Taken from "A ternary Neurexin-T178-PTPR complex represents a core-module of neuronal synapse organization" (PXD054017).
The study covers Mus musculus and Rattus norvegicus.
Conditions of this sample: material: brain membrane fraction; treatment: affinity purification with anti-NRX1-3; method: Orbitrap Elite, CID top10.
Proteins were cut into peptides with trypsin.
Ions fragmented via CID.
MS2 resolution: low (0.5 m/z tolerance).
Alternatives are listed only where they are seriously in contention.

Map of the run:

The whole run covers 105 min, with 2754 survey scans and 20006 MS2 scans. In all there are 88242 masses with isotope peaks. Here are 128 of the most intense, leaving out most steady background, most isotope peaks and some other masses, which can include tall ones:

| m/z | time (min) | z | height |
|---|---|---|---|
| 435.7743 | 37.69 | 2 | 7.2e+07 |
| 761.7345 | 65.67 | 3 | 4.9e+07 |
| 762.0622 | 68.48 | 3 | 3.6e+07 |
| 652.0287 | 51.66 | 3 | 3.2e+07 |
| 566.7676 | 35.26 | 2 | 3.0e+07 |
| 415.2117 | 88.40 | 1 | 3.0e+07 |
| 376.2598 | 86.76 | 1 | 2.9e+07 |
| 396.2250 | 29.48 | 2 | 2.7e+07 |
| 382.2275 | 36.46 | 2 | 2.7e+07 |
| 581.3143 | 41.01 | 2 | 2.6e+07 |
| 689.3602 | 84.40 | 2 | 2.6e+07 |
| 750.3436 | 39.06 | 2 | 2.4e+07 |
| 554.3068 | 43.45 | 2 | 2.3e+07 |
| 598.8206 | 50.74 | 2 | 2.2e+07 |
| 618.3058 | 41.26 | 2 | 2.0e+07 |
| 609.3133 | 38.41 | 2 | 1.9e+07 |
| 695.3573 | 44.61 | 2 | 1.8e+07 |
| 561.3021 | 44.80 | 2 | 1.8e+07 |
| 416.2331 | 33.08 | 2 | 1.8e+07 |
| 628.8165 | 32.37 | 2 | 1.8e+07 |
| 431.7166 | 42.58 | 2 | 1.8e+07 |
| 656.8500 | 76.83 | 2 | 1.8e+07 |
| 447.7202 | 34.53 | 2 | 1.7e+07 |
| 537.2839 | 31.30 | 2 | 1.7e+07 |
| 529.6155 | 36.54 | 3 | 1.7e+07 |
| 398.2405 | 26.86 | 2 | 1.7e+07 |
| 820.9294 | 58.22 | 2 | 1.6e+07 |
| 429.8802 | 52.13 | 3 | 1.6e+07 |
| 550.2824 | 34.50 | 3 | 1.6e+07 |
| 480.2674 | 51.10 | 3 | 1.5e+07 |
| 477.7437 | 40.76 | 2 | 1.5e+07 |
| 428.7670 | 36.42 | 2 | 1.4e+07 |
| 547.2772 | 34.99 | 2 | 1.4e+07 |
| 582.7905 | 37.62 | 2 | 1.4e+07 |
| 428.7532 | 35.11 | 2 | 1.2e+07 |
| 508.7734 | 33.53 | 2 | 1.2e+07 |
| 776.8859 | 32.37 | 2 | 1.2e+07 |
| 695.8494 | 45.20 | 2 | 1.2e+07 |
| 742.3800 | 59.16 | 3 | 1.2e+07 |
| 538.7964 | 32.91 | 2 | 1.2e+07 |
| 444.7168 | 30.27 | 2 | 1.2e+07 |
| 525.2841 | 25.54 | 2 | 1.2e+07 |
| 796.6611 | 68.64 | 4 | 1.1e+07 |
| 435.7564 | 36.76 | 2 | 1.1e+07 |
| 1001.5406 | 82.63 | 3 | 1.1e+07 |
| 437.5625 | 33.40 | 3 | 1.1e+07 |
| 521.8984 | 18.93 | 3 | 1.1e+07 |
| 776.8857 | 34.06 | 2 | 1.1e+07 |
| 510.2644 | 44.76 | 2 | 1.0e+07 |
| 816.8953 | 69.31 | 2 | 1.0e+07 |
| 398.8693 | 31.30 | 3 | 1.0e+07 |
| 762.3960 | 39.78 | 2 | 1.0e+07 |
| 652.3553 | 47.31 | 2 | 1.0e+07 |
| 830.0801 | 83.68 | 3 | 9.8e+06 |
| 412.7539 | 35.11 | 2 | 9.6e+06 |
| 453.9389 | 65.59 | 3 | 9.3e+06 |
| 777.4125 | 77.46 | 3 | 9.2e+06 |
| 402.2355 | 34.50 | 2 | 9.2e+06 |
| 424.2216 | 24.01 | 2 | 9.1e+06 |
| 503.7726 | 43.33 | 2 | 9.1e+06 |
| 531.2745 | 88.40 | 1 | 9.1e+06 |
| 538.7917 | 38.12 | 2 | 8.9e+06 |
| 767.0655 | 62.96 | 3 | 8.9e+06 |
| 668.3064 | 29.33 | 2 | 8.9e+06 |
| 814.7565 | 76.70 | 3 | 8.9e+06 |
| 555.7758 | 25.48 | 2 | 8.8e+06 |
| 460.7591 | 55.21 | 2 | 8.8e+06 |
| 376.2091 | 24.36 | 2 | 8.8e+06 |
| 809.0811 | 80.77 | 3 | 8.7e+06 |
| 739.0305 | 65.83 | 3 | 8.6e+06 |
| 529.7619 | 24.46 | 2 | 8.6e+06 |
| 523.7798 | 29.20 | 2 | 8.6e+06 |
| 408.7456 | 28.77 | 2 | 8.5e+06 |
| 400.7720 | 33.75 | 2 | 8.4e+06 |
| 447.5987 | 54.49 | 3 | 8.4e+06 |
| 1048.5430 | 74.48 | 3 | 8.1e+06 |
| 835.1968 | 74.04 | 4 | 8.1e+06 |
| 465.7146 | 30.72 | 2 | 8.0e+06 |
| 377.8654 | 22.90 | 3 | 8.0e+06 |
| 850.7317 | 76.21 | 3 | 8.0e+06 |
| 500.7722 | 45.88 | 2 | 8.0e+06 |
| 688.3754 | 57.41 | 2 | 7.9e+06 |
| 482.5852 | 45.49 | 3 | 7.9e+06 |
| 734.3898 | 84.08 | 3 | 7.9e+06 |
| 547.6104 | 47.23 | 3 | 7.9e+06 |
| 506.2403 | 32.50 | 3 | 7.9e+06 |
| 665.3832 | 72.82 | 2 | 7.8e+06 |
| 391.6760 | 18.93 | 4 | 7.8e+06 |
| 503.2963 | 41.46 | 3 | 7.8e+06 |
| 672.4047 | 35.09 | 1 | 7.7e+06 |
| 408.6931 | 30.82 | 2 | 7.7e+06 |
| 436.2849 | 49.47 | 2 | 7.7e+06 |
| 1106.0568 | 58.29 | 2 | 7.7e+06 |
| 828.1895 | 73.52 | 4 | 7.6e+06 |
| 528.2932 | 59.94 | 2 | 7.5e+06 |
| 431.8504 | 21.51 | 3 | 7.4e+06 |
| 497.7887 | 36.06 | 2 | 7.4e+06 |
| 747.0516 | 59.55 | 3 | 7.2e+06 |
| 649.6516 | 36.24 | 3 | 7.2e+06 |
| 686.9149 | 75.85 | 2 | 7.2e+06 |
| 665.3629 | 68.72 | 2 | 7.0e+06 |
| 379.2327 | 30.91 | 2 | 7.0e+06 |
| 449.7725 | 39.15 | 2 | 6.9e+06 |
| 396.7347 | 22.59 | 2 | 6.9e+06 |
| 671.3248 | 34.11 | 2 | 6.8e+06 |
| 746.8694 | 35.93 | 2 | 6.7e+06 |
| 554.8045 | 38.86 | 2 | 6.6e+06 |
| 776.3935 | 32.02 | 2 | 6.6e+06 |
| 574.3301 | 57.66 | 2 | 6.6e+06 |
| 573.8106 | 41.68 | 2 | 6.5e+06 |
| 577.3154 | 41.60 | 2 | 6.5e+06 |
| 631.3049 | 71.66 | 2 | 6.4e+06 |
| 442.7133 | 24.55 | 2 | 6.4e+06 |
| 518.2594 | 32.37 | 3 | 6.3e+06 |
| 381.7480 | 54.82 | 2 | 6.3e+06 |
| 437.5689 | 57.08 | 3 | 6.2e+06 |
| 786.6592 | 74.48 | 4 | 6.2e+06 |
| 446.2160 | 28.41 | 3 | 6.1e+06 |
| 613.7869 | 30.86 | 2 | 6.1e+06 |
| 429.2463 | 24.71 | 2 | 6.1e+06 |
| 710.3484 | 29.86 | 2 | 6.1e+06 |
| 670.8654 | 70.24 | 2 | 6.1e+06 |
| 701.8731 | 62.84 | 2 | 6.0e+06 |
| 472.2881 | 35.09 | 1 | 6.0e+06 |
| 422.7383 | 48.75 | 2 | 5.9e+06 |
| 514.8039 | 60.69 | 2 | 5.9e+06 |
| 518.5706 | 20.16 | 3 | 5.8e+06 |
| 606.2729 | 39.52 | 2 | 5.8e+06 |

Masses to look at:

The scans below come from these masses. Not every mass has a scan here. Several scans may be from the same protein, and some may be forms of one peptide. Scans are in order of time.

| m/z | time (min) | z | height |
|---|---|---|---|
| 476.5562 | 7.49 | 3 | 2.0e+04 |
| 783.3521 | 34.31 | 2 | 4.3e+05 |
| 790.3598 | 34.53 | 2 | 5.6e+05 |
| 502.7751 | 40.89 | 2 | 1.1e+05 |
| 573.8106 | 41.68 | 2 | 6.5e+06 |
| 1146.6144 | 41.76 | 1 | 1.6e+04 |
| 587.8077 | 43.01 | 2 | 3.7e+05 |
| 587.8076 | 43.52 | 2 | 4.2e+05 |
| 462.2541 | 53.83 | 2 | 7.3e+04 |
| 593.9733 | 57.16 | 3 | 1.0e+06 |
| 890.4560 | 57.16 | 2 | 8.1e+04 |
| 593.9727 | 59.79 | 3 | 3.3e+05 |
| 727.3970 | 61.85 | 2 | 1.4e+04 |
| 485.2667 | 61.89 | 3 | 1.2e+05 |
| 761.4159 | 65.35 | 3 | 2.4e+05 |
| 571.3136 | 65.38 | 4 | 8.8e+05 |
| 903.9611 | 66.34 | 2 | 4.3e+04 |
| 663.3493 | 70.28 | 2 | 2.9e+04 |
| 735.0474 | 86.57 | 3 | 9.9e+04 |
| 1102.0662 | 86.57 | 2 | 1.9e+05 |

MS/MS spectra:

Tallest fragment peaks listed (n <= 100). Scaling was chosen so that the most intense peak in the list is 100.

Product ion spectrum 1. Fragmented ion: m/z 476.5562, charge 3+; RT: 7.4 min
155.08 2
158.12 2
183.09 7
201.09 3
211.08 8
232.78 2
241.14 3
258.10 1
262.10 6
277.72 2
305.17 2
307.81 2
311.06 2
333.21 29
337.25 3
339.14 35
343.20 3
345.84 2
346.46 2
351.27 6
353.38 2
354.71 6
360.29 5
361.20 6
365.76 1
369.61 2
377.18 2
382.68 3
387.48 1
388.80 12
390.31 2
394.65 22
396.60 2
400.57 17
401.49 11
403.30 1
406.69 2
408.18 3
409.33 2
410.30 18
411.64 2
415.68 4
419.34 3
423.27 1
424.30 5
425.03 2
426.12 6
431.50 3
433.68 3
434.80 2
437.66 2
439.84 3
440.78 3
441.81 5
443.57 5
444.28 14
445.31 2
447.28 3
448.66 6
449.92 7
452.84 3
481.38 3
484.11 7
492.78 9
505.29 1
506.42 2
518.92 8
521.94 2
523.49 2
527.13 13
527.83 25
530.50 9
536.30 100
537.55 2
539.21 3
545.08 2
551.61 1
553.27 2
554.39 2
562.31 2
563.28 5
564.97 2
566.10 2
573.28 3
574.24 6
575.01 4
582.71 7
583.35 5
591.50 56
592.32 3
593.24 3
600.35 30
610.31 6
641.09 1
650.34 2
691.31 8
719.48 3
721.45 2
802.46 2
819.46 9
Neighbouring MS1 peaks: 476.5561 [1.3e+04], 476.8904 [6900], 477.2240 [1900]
Interpreted peaks: 536.30 y9++, 591.50 y5+, 339.14 b3-H2O+, 600.35 y10++, 333.21 y3+, 410.30 b7-H2O++, 444.28 b4+, 492.78 y8++, 819.46 b7-H2O+, 211.08 b2-H2O+, 719.48 y6+, 592.32 y5+ 13C
Likeliest peptide: EVQSHQQEEASR
Chance of being right: 99%
Protein: CCDC92/74 N-terminal domain-containing protein (Ccdc92b, Q3UPT7)

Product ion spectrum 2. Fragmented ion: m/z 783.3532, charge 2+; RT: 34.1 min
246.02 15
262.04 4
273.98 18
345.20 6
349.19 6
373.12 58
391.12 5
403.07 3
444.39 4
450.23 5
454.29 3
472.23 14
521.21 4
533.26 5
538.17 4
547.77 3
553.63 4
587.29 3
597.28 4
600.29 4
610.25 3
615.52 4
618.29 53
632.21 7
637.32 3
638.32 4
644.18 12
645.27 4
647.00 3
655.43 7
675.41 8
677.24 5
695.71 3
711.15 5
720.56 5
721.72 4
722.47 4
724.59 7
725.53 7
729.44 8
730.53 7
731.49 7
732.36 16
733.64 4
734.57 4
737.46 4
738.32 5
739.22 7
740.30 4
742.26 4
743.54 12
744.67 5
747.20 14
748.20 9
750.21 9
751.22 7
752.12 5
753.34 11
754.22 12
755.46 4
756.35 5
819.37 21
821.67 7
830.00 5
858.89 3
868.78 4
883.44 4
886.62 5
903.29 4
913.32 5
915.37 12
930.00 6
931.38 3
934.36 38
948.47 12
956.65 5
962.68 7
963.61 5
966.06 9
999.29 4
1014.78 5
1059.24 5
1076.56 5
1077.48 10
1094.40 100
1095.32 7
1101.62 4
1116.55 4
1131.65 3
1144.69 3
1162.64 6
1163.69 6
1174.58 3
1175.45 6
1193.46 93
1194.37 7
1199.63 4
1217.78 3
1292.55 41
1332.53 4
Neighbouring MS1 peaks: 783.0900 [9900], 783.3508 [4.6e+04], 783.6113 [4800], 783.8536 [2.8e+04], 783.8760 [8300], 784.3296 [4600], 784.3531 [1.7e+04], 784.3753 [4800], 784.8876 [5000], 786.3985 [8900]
Interpreted peaks: 1094.40 y10+, 1193.46 y11+, 373.12 b3+, 618.29 y6+, 1292.55 y12+, 934.36 y9+, 819.37 y8+, 273.98 b2+, 732.36 y7+, 246.02 a2+, 472.23 b4+, 747.20 b6+, 948.47 b8+, 632.21 b5+, 1095.32 y10+ 13C, 1194.37 y11+ 13C, 345.20 a3+, 1175.45 y11-H2O+, 349.19 y3+, 450.23 y4+, 521.21 y5+, 600.29 y6-H2O+, 1332.53 b12+, 1116.55 b10+, 454.29 b4-H2O+, 931.38 b8-NH3+
Likeliest peptide: C[Carbamidomethyl]LVVC[Carbamidomethyl]DSNPATDSK
Chance of being right: 99%
Protein: Cerebellin-4 (Cbln4, Q8BME9)

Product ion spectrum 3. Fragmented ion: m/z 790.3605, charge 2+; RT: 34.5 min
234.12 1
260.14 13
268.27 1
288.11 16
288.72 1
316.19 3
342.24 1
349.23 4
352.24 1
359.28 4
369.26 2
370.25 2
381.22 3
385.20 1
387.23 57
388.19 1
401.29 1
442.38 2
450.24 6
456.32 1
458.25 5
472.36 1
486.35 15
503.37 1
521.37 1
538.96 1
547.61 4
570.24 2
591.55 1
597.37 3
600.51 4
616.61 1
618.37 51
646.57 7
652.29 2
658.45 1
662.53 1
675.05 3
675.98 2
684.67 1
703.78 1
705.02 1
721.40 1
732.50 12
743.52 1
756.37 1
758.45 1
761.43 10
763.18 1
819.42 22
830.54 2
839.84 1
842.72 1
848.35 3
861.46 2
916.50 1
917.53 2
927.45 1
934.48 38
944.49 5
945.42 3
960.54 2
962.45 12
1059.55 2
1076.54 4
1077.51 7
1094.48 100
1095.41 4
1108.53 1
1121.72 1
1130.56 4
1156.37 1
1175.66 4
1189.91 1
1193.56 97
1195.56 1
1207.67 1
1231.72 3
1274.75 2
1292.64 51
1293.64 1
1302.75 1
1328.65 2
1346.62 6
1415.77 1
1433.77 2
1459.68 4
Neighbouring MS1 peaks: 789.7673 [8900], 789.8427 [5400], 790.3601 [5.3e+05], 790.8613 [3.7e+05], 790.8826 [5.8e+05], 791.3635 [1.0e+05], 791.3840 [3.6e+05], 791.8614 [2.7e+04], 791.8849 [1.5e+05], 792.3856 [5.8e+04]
Relative to scan 2, this peptide measures about 14.01 Da heavier. Shared peaks include scan 2's y4+, y6+, y7+, y8+, y9+, y10+, y11+ and y12+. Moved by the same mass: that scan's b2+ to 288.11, b3+ to 387.23, b4+ to 486.35, b6+ to 761.43, b8+ to 962.45.
Interpreted peaks: 1094.48 y10+, 1193.56 y11+, 387.23 b3+, 1292.64 y12+, 618.37 y6+, 934.48 y9+, 819.42 y8+, 288.11 b2+, 486.35 b4+, 260.14 a2+, 732.50 y7+, 962.45 b8+, 761.43 b6+, 1077.51 y10-NH3+, 1346.62 b12+, 450.24 y4+, 458.25 a4+, 944.49 b8-H2O+, 1130.56 b10+, 349.23 y3+, 359.28 a3+, 1076.54 y10-H2O+, 1095.41 y10+ 13C, 1175.66 y11-H2O+, 848.35 b7+, 1231.72 b11+, 597.37 y11++, 917.53 y9-NH3+, 1433.77 b13+, 1293.64 y12+ 13C, 388.19 b3+ 13C
Likeliest peptide: C[Propionamide]LVVC[Carbamidomethyl]DSNPATDSK
Chance of being right: 90%
Protein: Cerebellin-4 (Cbln4, Q8BME9)

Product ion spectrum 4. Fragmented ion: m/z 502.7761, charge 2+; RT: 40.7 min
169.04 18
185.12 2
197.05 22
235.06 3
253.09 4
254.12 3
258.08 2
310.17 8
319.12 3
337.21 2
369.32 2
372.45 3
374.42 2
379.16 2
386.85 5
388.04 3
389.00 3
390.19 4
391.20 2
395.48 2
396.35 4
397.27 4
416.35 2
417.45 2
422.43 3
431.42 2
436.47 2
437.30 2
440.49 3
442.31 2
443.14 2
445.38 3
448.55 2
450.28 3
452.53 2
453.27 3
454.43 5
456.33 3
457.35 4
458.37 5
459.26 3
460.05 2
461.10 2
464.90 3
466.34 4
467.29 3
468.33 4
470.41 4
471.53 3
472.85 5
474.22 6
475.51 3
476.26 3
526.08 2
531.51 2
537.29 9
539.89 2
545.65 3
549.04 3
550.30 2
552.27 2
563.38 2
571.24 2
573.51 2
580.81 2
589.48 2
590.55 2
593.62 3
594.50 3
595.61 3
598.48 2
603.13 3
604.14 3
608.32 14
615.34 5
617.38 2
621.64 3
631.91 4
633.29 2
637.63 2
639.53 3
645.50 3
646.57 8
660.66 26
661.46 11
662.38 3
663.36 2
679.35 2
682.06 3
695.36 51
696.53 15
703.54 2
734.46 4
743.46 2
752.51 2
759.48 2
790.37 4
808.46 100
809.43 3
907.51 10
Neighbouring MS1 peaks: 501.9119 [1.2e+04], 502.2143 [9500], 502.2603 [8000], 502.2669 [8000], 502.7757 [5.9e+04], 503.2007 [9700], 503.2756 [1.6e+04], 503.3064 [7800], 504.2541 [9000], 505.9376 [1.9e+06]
Interpreted peaks: 808.46 y8+, 695.36 y7+, 197.05 b2+, 169.04 a2+, 696.53 y7+ 13C, 608.32 y6+, 907.51 y9+, 537.29 y5+, 310.17 b3+, 615.34 b6+, 397.27 b4+, 390.19 y4+, 468.33 b5+, 809.43 y8+ 13C, 450.28 b5-H2O+, 319.12 y3+, 743.46 b8+
Likeliest peptide: PVISAFAGDK
Chance of being right: 99%
Protein: Cerebellin-4 (Cbln4, Q8BME9)

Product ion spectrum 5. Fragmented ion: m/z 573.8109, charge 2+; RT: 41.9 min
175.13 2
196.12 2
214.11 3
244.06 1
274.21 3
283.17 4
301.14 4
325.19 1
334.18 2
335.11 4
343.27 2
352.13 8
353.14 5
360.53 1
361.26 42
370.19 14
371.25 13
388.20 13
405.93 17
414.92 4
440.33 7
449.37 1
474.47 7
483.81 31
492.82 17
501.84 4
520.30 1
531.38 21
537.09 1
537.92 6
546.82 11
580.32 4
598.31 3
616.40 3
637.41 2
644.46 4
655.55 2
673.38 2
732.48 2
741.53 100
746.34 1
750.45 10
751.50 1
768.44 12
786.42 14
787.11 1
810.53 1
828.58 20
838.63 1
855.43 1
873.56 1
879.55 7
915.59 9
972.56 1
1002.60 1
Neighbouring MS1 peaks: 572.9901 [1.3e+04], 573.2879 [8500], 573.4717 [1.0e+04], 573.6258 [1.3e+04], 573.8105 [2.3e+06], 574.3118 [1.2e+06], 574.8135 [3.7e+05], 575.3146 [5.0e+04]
Interpreted peaks: 741.53 y7+, 361.26 y3+, 531.38 y5+, 828.58 y8+, 492.82 y10-H2O++, 405.93 y8-H2O++, 786.42 b9+, 388.20 b5-H2O+, 768.44 b9-H2O+, 915.59 y9+, 474.47 y4+, 414.92 y8++, 501.84 y10++, 301.14 b4-H2O+, 644.46 y6+, 214.11 b3-H2O+, 598.31 b7-H2O+, 274.21 y2+, 616.40 b7+, 175.13 y1+, 673.38 b8+, 972.56 b11+
Likeliest peptide: GSSSSPLGISVR
Chance of being right: 99%
Protein: Cerebellin-4 (Cbln4, Q8BME9)

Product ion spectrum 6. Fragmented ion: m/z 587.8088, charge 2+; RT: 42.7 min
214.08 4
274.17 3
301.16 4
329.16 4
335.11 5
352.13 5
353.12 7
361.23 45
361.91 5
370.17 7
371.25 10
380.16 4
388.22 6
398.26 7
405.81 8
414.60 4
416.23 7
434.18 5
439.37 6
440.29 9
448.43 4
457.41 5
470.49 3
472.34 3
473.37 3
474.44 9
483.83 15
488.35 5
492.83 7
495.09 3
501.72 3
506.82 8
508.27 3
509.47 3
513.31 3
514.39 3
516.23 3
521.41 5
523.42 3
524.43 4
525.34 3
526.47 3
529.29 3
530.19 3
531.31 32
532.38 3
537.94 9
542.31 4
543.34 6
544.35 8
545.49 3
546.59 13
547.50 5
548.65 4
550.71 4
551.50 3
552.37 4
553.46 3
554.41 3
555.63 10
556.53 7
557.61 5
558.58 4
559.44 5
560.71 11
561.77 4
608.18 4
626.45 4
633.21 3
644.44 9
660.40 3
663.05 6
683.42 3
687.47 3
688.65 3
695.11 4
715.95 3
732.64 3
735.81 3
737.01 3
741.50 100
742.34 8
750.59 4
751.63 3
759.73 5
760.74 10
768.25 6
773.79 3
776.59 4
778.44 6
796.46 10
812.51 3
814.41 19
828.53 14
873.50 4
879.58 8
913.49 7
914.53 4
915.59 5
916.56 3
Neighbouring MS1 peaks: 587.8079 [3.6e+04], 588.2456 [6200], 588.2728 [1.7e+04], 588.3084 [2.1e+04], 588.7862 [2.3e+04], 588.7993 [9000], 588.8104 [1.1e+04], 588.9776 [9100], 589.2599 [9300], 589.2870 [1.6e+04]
Interpreted peaks: 741.50 y7+, 361.23 y3+, 531.31 y5+, 814.41 b9+, 828.53 y8+, 796.46 b9-H2O+, 371.25 y7++, 474.44 y4+, 644.44 y6+, 742.34 y7+ 13C, 405.81 y8-H2O++, 416.23 b5-H2O+, 915.59 y9+, 434.18 b5+, 329.16 b4-H2O+, 532.38 y5+ 13C, 274.17 y2+, 916.56 y9+ 13C
Likeliest peptide: [Formyl]-GSSSSPLGISVR
Chance of being right: 35%
Other possibilities: GS[Formyl]SSSPLGISVR, probability 25%; GSSS[Formyl]SPLGISVR, probability 15%; GSS[Formyl]SSPLGISVR, probability 10%
The fragments leave the site open.
Protein: Cerebellin-4 (Cbln4, Q8BME9)

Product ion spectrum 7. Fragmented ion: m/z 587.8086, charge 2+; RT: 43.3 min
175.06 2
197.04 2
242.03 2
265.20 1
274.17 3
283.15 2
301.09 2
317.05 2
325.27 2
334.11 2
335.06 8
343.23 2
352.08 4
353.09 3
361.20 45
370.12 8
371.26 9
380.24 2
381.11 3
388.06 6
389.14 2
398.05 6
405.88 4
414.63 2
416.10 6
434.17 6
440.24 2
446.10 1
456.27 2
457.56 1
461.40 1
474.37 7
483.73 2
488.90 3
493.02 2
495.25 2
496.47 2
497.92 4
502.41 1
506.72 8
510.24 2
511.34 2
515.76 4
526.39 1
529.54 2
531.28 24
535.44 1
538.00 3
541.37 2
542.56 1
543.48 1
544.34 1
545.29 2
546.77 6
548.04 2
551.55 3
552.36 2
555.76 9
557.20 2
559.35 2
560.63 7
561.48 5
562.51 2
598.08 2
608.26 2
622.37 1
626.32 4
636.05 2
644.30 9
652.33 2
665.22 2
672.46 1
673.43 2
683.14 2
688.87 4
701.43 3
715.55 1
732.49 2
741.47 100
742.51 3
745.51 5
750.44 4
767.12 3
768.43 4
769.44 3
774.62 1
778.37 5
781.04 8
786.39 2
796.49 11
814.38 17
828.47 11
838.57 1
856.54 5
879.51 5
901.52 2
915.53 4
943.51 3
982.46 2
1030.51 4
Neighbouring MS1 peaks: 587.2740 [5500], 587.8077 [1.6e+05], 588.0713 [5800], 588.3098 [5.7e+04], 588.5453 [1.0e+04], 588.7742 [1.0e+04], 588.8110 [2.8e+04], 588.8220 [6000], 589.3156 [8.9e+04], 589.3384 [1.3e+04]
Interpreted peaks: 741.47 y7+, 361.20 y3+, 531.28 y5+, 814.38 b9+, 828.47 y8+, 796.49 b9-H2O+, 371.26 y7++, 644.30 b7+, 506.72 y10-H2O++, 474.37 y4+, 434.17 b5+, 416.10 b5-H2O+, 915.53 y9+, 1030.51 y10+, 515.76 y10++, 701.43 b8+, 274.17 y2+, 742.51 y7+ 13C, 786.39 a9+
Likeliest peptide: GSS[Formyl]SSPLGISVR
Chance of being right: 50%
Other possibilities: GSSSS[Formyl]PLGISVR, probability 25%; GSSS[Formyl]SPLGISVR, probability 5%
The fragments leave the site open.
Protein: Cerebellin-4 (Cbln4, Q8BME9)

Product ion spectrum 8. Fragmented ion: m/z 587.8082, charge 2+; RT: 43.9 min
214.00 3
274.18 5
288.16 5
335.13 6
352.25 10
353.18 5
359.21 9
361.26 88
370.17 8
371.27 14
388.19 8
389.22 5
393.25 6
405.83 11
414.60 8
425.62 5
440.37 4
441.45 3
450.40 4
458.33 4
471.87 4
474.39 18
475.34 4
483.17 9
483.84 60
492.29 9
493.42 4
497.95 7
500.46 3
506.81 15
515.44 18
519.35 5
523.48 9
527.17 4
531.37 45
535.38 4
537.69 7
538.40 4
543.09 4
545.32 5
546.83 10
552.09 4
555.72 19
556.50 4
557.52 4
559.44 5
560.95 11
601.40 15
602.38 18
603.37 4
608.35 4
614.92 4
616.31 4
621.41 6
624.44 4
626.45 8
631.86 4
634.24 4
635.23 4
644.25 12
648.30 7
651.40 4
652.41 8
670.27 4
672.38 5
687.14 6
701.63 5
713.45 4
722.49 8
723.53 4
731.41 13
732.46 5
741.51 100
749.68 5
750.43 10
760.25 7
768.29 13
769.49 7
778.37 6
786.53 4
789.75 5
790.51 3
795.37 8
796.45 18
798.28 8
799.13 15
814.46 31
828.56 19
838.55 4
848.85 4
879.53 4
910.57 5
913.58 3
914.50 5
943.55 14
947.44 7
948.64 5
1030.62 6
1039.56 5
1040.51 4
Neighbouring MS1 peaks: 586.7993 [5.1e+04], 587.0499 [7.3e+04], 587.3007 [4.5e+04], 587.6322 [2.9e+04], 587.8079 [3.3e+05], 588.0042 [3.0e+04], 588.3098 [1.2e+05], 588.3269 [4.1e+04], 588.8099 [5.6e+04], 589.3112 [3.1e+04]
Compared with scan 5, the neutral mass is about 27.99 Da heavier. The peaks in common include scan 5's y2+, y3+, y4+, y5+, y7+ and y8+. Shifted by that mass: that scan's b7+ to 644.25, b9+ to 814.46, y9+ to 943.55.
Interpreted peaks: 741.51 y7+, 361.26 y3+, 531.37 y5+, 814.46 b9+, 828.56 y8+, 796.45 b9-H2O+, 474.39 y4+, 371.27 y7++, 943.55 y9+, 644.25 b7+, 405.83 y8-H2O++, 1030.62 y10+, 274.18 y2+, 475.34 y4+ 13C
Likeliest peptide: GSSS[Formyl]SPLGISVR
Chance of being right: 80%
Protein: Cerebellin-4 (Cbln4, Q8BME9), if the peptide is right

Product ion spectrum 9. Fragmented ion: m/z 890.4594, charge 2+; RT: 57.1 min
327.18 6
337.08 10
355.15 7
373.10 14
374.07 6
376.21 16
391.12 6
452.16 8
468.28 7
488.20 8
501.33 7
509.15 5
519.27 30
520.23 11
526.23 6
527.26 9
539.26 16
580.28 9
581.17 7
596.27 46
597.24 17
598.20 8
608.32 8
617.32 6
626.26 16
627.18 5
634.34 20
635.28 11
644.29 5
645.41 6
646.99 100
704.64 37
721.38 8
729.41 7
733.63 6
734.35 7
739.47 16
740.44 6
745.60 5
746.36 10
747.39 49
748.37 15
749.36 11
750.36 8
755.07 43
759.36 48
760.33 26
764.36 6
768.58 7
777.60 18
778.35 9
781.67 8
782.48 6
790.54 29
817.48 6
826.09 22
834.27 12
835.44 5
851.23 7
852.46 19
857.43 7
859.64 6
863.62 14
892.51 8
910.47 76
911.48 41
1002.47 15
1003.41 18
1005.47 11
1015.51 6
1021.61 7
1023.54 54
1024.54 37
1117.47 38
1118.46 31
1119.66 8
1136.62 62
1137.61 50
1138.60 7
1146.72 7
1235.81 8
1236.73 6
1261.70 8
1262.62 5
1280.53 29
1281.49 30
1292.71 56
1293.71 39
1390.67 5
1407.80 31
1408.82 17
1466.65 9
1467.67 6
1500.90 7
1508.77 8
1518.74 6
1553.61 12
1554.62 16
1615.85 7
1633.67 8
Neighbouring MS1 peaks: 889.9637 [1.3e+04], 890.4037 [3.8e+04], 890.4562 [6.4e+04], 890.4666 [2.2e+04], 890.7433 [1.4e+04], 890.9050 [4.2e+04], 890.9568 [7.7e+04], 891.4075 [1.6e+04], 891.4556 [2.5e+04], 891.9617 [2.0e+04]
Interpreted peaks: 646.99 y11++, 910.47 y7+, 1136.62 y9+, 1292.71 y11+, 1023.54 y8+, 1137.61 y9+ 13C, 747.39 y6+, 755.07 y13++, 911.48 y7+ 13C, 1293.71 y11+ 13C, 704.64 y12++, 1024.54 y8+ 13C, 1407.80 y12+, 519.27 y4+, 790.54 y14++, 826.09 y15++, 634.34 y5+, 852.46 b9-H2O+, 1408.82 y12+ 13C, 626.26 b7-H2O+, 748.37 y6+ 13C, 373.10 b4+, 520.23 y4+ 13C, 635.28 y5+ 13C, 1005.47 y8-H2O+ or a10+, 527.26 b6-H2O+, 1508.77 y13+, 1633.67 b15+, 1261.70 b12+, 892.51 y7-H2O+, 488.20 b5+, 1235.81 y10+, 1615.85 b15-H2O+, 355.15 b4-H2O+, 1500.90 b14-H2O+, 1146.72 b11+, 501.33 y4-H2O+, 1518.74 b14+, 617.32 y5-NH3+, 1236.73 y10+ 13C, 1015.51 b10-H2O+, 391.12 y3+, 1390.67 y12-NH3+, 1262.62 b12+ 13C, 644.29 b7+
Likeliest peptide: EAATN[Deamidated]GVLLYLDKEDK
Chance of being right: 98%
Protein: Cerebellin-4 (Cbln4, Q8BME9)

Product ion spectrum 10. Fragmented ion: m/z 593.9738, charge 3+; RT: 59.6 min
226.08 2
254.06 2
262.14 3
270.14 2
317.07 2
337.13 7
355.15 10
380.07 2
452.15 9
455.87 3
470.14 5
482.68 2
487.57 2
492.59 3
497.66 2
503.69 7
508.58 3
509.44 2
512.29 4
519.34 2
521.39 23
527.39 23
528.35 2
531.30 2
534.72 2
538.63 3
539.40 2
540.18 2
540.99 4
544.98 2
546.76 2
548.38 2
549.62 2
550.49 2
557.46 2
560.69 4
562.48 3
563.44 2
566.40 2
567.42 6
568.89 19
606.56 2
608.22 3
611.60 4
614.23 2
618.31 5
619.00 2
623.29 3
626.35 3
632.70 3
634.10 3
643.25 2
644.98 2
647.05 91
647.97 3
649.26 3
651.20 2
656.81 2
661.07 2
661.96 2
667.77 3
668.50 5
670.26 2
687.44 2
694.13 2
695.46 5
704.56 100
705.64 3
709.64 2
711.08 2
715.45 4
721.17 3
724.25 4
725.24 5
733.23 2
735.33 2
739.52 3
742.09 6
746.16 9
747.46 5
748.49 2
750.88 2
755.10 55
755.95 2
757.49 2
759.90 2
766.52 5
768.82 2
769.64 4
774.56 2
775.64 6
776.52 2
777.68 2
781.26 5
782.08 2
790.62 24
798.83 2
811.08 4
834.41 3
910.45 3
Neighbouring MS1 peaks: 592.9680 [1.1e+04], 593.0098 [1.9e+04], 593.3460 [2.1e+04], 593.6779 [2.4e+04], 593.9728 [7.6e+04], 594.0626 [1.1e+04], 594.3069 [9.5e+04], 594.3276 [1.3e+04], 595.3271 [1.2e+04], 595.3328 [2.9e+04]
The same neutral mass as scan 9, at another charge, but 3 min later. Recurring here: that scan's y6+, y7+, y11++, y12++, y13++ and y14++.
Interpreted peaks: 704.56 y12++, 647.05 y11++, 755.10 y13++, 790.62 y14++, 527.39 y14+++ or b6-H2O+, 521.39 y14-H2O+++, 568.89 y9++, 355.15 b4-H2O+, 746.16 y13-H2O++, 747.46 y6+, 910.45 y7+, 262.14 y2+, 757.49 b8+, 748.49 y6+ 13C
Likeliest peptide: EAATN[Deamidated]GVLLYLDKEDK
Chance of being right: 98%
Protein: Cerebellin-4 (Cbln4, Q8BME9)

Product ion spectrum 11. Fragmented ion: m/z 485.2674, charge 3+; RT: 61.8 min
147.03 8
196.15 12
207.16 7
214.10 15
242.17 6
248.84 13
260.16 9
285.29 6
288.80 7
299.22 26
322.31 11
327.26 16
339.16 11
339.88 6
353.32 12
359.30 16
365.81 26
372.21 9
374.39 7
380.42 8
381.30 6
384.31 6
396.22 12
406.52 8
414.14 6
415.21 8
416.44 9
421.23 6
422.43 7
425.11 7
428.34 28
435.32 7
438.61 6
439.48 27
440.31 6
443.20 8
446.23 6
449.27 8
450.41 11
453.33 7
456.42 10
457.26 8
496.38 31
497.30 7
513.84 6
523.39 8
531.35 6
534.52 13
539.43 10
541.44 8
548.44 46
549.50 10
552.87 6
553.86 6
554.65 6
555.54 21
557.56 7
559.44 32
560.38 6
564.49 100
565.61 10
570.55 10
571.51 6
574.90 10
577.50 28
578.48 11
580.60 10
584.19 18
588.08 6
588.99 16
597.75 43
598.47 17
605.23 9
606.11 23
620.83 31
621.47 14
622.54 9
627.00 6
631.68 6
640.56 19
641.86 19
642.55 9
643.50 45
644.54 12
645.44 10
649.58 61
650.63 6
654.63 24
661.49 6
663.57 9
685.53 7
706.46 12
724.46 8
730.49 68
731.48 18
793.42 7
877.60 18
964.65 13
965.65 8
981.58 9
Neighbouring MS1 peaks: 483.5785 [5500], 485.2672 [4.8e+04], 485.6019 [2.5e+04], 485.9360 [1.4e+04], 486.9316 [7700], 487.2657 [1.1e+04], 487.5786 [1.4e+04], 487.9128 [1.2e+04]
Interpreted peaks: 564.49 y9++, 730.49 y6+, 649.58 y11++, 548.44 b9++, 643.50 y5+, 597.75 b10++, 559.44 b5-H2O+, 620.83 y10++, 496.38 y4+, 577.50 b5+, 439.48 y7++, 365.81 y6++, 299.22 a3+, 654.63 b11++, 731.48 y6+ 13C, 877.60 y7+, 327.26 b3+, 588.99 b10-H2O++, 359.30 y3+, 214.10 b2+, 964.65 y8+, 248.84 y4++, 706.46 b6-H2O+, 196.15 b2-H2O+, 644.54 y5+ 13C, 322.31 y5++ or y8+++, 578.48 b5+ 13C, 539.43 b9-H2O++, 260.16 y2+, 406.52 b7++, 965.65 y8+ 13C, 724.46 b6+, 793.42 b7-H2O+, 497.30 y4+ 13C
Likeliest peptide: [Formyl]-KGIYSFSFHVIK
Chance of being right: 85%
Protein: Cerebellin-4 (Cbln4, Q8BME9)

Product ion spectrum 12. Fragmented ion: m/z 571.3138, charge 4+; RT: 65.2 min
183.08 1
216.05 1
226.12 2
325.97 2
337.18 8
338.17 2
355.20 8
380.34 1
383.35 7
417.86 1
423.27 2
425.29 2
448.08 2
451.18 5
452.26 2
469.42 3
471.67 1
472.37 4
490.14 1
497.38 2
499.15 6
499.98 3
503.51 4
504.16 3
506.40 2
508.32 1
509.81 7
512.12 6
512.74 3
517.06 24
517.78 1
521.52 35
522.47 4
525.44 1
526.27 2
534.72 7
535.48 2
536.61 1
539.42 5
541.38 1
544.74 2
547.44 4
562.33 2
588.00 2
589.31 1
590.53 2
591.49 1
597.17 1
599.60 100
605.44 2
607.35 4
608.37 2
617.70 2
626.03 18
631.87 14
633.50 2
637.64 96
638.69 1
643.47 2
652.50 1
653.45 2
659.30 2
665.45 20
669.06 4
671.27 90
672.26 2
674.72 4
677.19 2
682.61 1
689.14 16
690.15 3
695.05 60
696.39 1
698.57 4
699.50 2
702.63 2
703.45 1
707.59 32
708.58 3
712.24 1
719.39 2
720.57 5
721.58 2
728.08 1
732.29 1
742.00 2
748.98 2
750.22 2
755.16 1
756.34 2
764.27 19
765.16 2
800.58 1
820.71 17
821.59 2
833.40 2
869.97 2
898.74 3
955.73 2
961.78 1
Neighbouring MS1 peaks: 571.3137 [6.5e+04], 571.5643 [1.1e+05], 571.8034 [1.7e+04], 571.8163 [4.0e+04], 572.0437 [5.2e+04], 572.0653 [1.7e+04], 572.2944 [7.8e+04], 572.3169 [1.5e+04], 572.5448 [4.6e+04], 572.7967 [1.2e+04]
Interpreted peaks: 599.60 y15+++, 637.64 y16+++, 671.27 y17+++, 695.05 b13++ or y18+++, 707.59 y11++, 517.06 b10++, 665.45 y17-H2O+++ or y17-NH3+++, 764.27 y12++, 626.03 y10++, 820.71 y13++, 689.14 y18-H2O+++ or y18-NH3+++, 355.20 b4-H2O+, 898.74 y15++, 526.27 b6-H2O+, 423.27 y3+, 955.73 y16++
Likeliest peptide: EAATNGVLLYLDKEDKVYLK
Chance of being right: 99%
Protein: Cerebellin-4 (Cbln4, Q8BME9)

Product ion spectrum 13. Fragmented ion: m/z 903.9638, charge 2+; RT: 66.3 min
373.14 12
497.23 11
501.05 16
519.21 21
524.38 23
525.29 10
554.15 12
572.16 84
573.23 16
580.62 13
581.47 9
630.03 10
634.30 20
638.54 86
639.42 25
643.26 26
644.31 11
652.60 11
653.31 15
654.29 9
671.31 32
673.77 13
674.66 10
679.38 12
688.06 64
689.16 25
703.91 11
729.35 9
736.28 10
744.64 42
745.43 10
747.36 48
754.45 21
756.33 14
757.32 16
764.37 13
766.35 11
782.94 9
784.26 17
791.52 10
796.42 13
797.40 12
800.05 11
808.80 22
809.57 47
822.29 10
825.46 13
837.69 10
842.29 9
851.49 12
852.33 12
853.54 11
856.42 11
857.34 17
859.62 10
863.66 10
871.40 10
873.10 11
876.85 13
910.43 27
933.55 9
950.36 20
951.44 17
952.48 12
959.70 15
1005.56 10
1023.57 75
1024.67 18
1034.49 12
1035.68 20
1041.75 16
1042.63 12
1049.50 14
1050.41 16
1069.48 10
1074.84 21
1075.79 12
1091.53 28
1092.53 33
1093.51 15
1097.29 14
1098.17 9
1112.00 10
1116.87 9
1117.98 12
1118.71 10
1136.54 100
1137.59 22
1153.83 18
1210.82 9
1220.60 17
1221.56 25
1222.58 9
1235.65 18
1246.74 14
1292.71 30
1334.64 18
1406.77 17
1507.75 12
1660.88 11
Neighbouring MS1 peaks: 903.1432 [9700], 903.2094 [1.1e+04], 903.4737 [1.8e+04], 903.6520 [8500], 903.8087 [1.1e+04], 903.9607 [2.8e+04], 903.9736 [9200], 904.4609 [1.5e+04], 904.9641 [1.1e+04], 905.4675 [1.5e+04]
Compared with scan 9, the neutral mass is about 27.01 Da heavier. The peaks in common include scan 9's y4+, y5+, y6+, y7+, y8+, y9+, y10+ and y11+. Moved by the same mass: scan 9's b7+ to 671.31, b15+ to 1660.88.
Interpreted peaks: 1136.54 y9+, 572.16 b6+, 1023.57 y8+, 747.36 y6+, 671.31 b7+, 1292.71 y11+, 910.43 y7+, 643.26 a7+, 1137.59 y9+ 13C, 754.45 y13++, 519.21 y4+, 634.30 y5+, 1024.67 y8+ 13C, 1235.65 y10+, 1406.77 y12+, 573.23 b6+ 13C, 653.31 b7-H2O+, 825.46 y15++, 554.15 b6-H2O+, 373.14 a4+ or y3-H2O+, 1507.75 y13+, 766.35 b8-H2O+, 703.91 y12++, 497.23 b5-H2O+, 1660.88 b15+, 729.35 y6-H2O+
Likeliest peptide: [Formyl]-EAATNGVLLYLDKEDK
Chance of being right: 85%
Protein: Cerebellin-4 (Cbln4, Q8BME9)

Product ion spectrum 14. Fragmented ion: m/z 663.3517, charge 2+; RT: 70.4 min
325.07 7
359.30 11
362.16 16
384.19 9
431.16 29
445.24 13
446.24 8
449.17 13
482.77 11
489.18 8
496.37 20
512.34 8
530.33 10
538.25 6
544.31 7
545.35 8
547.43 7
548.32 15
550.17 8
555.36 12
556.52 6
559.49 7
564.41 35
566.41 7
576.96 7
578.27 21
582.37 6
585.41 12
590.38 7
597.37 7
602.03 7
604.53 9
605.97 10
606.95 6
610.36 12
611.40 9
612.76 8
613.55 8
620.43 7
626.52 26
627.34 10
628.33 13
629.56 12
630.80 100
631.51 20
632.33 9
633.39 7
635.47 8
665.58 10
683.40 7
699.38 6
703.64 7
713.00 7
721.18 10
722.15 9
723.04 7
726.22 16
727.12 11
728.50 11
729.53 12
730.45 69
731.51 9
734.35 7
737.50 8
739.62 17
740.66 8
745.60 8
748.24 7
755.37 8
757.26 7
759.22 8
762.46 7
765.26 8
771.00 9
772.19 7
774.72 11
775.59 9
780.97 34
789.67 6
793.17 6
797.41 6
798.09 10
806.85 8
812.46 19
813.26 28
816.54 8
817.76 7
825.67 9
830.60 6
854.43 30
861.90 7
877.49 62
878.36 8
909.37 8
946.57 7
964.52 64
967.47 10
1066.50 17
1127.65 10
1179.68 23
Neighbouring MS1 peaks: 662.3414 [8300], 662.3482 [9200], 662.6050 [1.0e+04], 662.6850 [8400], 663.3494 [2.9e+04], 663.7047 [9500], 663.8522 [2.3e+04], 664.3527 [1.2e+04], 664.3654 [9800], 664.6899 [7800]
Compared with scan 11, this peptide measures about 128.09 Da lighter. The peaks in common include that scan's y3+, y4+, y6+, y7+, y8+ and y9++. Shifted by that mass: that scan's b5+ to 449.17 (b4+ here).
Interpreted peaks: 730.45 y6+, 964.52 y8+, 877.49 y7+, 564.41 y9++, 431.16 b4-H2O+, 1179.68 b10+, 578.27 b5-H2O+, 496.37 y4+, 812.46 b7-H2O+, 1066.50 b9+, 362.16 b3+, 449.17 b4+, 482.77 y8++, 359.30 y3+, 967.47 b8+, 1127.65 y9+, 731.51 y6+ 13C, 878.36 y7+ 13C, 946.57 y8-H2O+, 683.40 b6+
Likeliest peptide: [Formyl]-GIYSFSFHVIK
Chance of being right: 85%
Protein: Cerebellin-4 (Cbln4, Q8BME9)

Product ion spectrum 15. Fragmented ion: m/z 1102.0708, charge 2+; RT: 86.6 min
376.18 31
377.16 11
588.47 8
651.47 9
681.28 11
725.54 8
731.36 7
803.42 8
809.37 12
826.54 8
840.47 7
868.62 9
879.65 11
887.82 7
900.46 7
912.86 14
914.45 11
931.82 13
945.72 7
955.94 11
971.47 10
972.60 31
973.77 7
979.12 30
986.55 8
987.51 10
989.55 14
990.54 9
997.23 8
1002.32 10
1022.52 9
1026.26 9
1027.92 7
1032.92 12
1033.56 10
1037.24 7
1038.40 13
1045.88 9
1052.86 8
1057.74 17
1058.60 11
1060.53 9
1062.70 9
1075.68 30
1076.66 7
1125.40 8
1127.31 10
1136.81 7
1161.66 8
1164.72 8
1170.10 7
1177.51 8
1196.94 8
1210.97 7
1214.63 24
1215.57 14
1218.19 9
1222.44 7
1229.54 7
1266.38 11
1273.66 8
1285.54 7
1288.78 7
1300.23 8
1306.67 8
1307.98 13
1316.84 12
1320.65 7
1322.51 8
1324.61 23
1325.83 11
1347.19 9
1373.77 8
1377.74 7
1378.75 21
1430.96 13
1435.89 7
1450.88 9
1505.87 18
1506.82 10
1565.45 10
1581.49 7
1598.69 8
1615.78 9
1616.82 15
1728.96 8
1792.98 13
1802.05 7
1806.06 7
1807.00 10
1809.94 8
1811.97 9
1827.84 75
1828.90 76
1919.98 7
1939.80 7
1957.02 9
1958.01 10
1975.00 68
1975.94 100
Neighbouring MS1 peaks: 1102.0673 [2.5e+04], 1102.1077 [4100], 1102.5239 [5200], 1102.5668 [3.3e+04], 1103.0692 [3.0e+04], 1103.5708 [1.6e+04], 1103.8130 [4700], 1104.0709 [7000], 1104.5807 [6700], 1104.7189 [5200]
Interpreted peaks: 1975.94 b18+ 13C, 1828.90 b17+ 13C, 1827.84 b17+, 1975.00 b18+, 376.18 y3+, 1214.63 y11+, 1324.61 b12+, 1505.87 y13+, 989.55 b9+, 1215.57 y11+ 13C, 809.37 b8-NH3+, 377.16 y3+ 13C, 681.28 b7-NH3+, 1506.82 y13+ 13C, 1958.01 b18-H2O+ 13C, 971.47 b9-H2O+, 1615.78 b15+, 1957.02 b18-H2O+, 990.54 b9+ 13C, 826.54 b8+, 588.47 y5+, 1728.96 b16+, 1177.51 b11+, 1598.69 b15-NH3+, 1809.94 b17-H2O+, 1306.67 b12-H2O+, 1377.74 y12+
Likeliest peptide: GNLLGGWQYSTFSGFLVFPL
Chance of being right: 99%
Protein: Cerebellin-4 (Cbln4, Q8BME9)

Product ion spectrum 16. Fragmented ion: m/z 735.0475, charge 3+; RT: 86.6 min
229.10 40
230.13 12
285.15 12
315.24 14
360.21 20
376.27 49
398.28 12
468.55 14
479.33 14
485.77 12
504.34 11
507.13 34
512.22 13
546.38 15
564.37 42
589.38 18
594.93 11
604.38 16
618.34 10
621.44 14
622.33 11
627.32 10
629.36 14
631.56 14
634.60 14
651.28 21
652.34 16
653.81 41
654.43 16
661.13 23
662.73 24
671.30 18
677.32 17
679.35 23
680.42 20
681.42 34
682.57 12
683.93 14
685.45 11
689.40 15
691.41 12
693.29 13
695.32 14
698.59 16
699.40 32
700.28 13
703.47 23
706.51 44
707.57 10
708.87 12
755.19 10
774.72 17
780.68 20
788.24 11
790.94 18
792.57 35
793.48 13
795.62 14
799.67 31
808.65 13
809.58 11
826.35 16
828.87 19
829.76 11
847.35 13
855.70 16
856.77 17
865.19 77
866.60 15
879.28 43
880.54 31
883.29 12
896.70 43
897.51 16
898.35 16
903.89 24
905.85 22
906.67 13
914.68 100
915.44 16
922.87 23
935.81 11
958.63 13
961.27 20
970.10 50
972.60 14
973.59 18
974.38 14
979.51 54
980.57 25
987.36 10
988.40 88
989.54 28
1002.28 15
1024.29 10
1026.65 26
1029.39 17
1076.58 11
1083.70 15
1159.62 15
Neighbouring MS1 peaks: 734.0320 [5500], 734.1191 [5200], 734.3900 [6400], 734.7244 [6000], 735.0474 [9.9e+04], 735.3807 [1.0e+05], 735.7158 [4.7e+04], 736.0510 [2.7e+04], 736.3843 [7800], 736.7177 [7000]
Interpreted peaks: 914.68 b17++, 988.40 b18++, 865.19 b16++, 376.27 y3+, 706.51 b13++, 653.81 b12-H2O++, 229.10 y2+, 792.57 y7+, 681.42 b7-NH3+, 799.67 b15-H2O++, 1026.65 y9+, 589.38 b11++, 1159.62 b11-H2O+, 793.48 y7+ 13C, 808.65 b15++, 285.15 b3+, 682.57 b7-NH3+ 13C, 398.28 b4+, 1076.58 b10+
Likeliest peptide: GNLLGGWQYSTFSGFLVFPL
Chance of being right: 90%
Protein: Cerebellin-4 (Cbln4, Q8BME9)

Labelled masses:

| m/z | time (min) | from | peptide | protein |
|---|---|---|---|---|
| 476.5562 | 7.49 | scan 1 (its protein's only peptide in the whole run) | EVQSHQQEEASR | Ccdc92b (rests on one peptide) |
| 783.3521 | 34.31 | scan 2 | C[Carbamidomethyl]LVVC[Carbamidomethyl]DSNPATDSK | Cbln4 |
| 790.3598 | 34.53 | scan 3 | C[Propionamide]LVVC[Carbamidomethyl]DSNPATDSK | Cbln4 |
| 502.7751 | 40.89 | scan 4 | PVISAFAGDK | Cbln4 |
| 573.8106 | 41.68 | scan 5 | GSSSSPLGISVR | Cbln4 |
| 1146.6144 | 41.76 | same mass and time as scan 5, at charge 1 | GSSSSPLGISVR | Cbln4 |
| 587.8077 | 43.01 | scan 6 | [Formyl]-GSSSSPLGISVR (site uncertain) | Cbln4 |
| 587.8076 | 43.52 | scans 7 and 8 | GSSS[Formyl]SPLGISVR (uncertain) | Cbln4, if the peptide is right |
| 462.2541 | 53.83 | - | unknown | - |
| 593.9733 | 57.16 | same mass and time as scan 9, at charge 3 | EAATN[Deamidated]GVLLYLDKEDK | Cbln4 |
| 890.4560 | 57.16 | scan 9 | EAATN[Deamidated]GVLLYLDKEDK | Cbln4 |
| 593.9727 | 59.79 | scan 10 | EAATN[Deamidated]GVLLYLDKEDK | Cbln4 |
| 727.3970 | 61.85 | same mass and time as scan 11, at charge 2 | [Formyl]-KGIYSFSFHVIK | Cbln4 |
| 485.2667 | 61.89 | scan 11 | [Formyl]-KGIYSFSFHVIK | Cbln4 |
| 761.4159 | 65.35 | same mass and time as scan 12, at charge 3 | EAATNGVLLYLDKEDKVYLK | Cbln4 |
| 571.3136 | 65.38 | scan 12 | EAATNGVLLYLDKEDKVYLK | Cbln4 |
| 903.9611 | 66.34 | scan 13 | [Formyl]-EAATNGVLLYLDKEDK | Cbln4 |
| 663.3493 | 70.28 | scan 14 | [Formyl]-GIYSFSFHVIK | Cbln4 |
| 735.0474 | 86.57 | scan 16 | GNLLGGWQYSTFSGFLVFPL | Cbln4 |
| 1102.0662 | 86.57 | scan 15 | GNLLGGWQYSTFSGFLVFPL | Cbln4 |

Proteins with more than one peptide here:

- Scans 2, 3, 4, 5, 6, 7, 9, 10, 11, 12, 13, 14, 15 and 16: 8 peptides of Cerebellin-4 (Cbln4, Q8BME9). These scans cover residues 37-62, 114-125, 142-151, 156-175 and 179-198 of its 198 residues. Scan 8 may belong here too.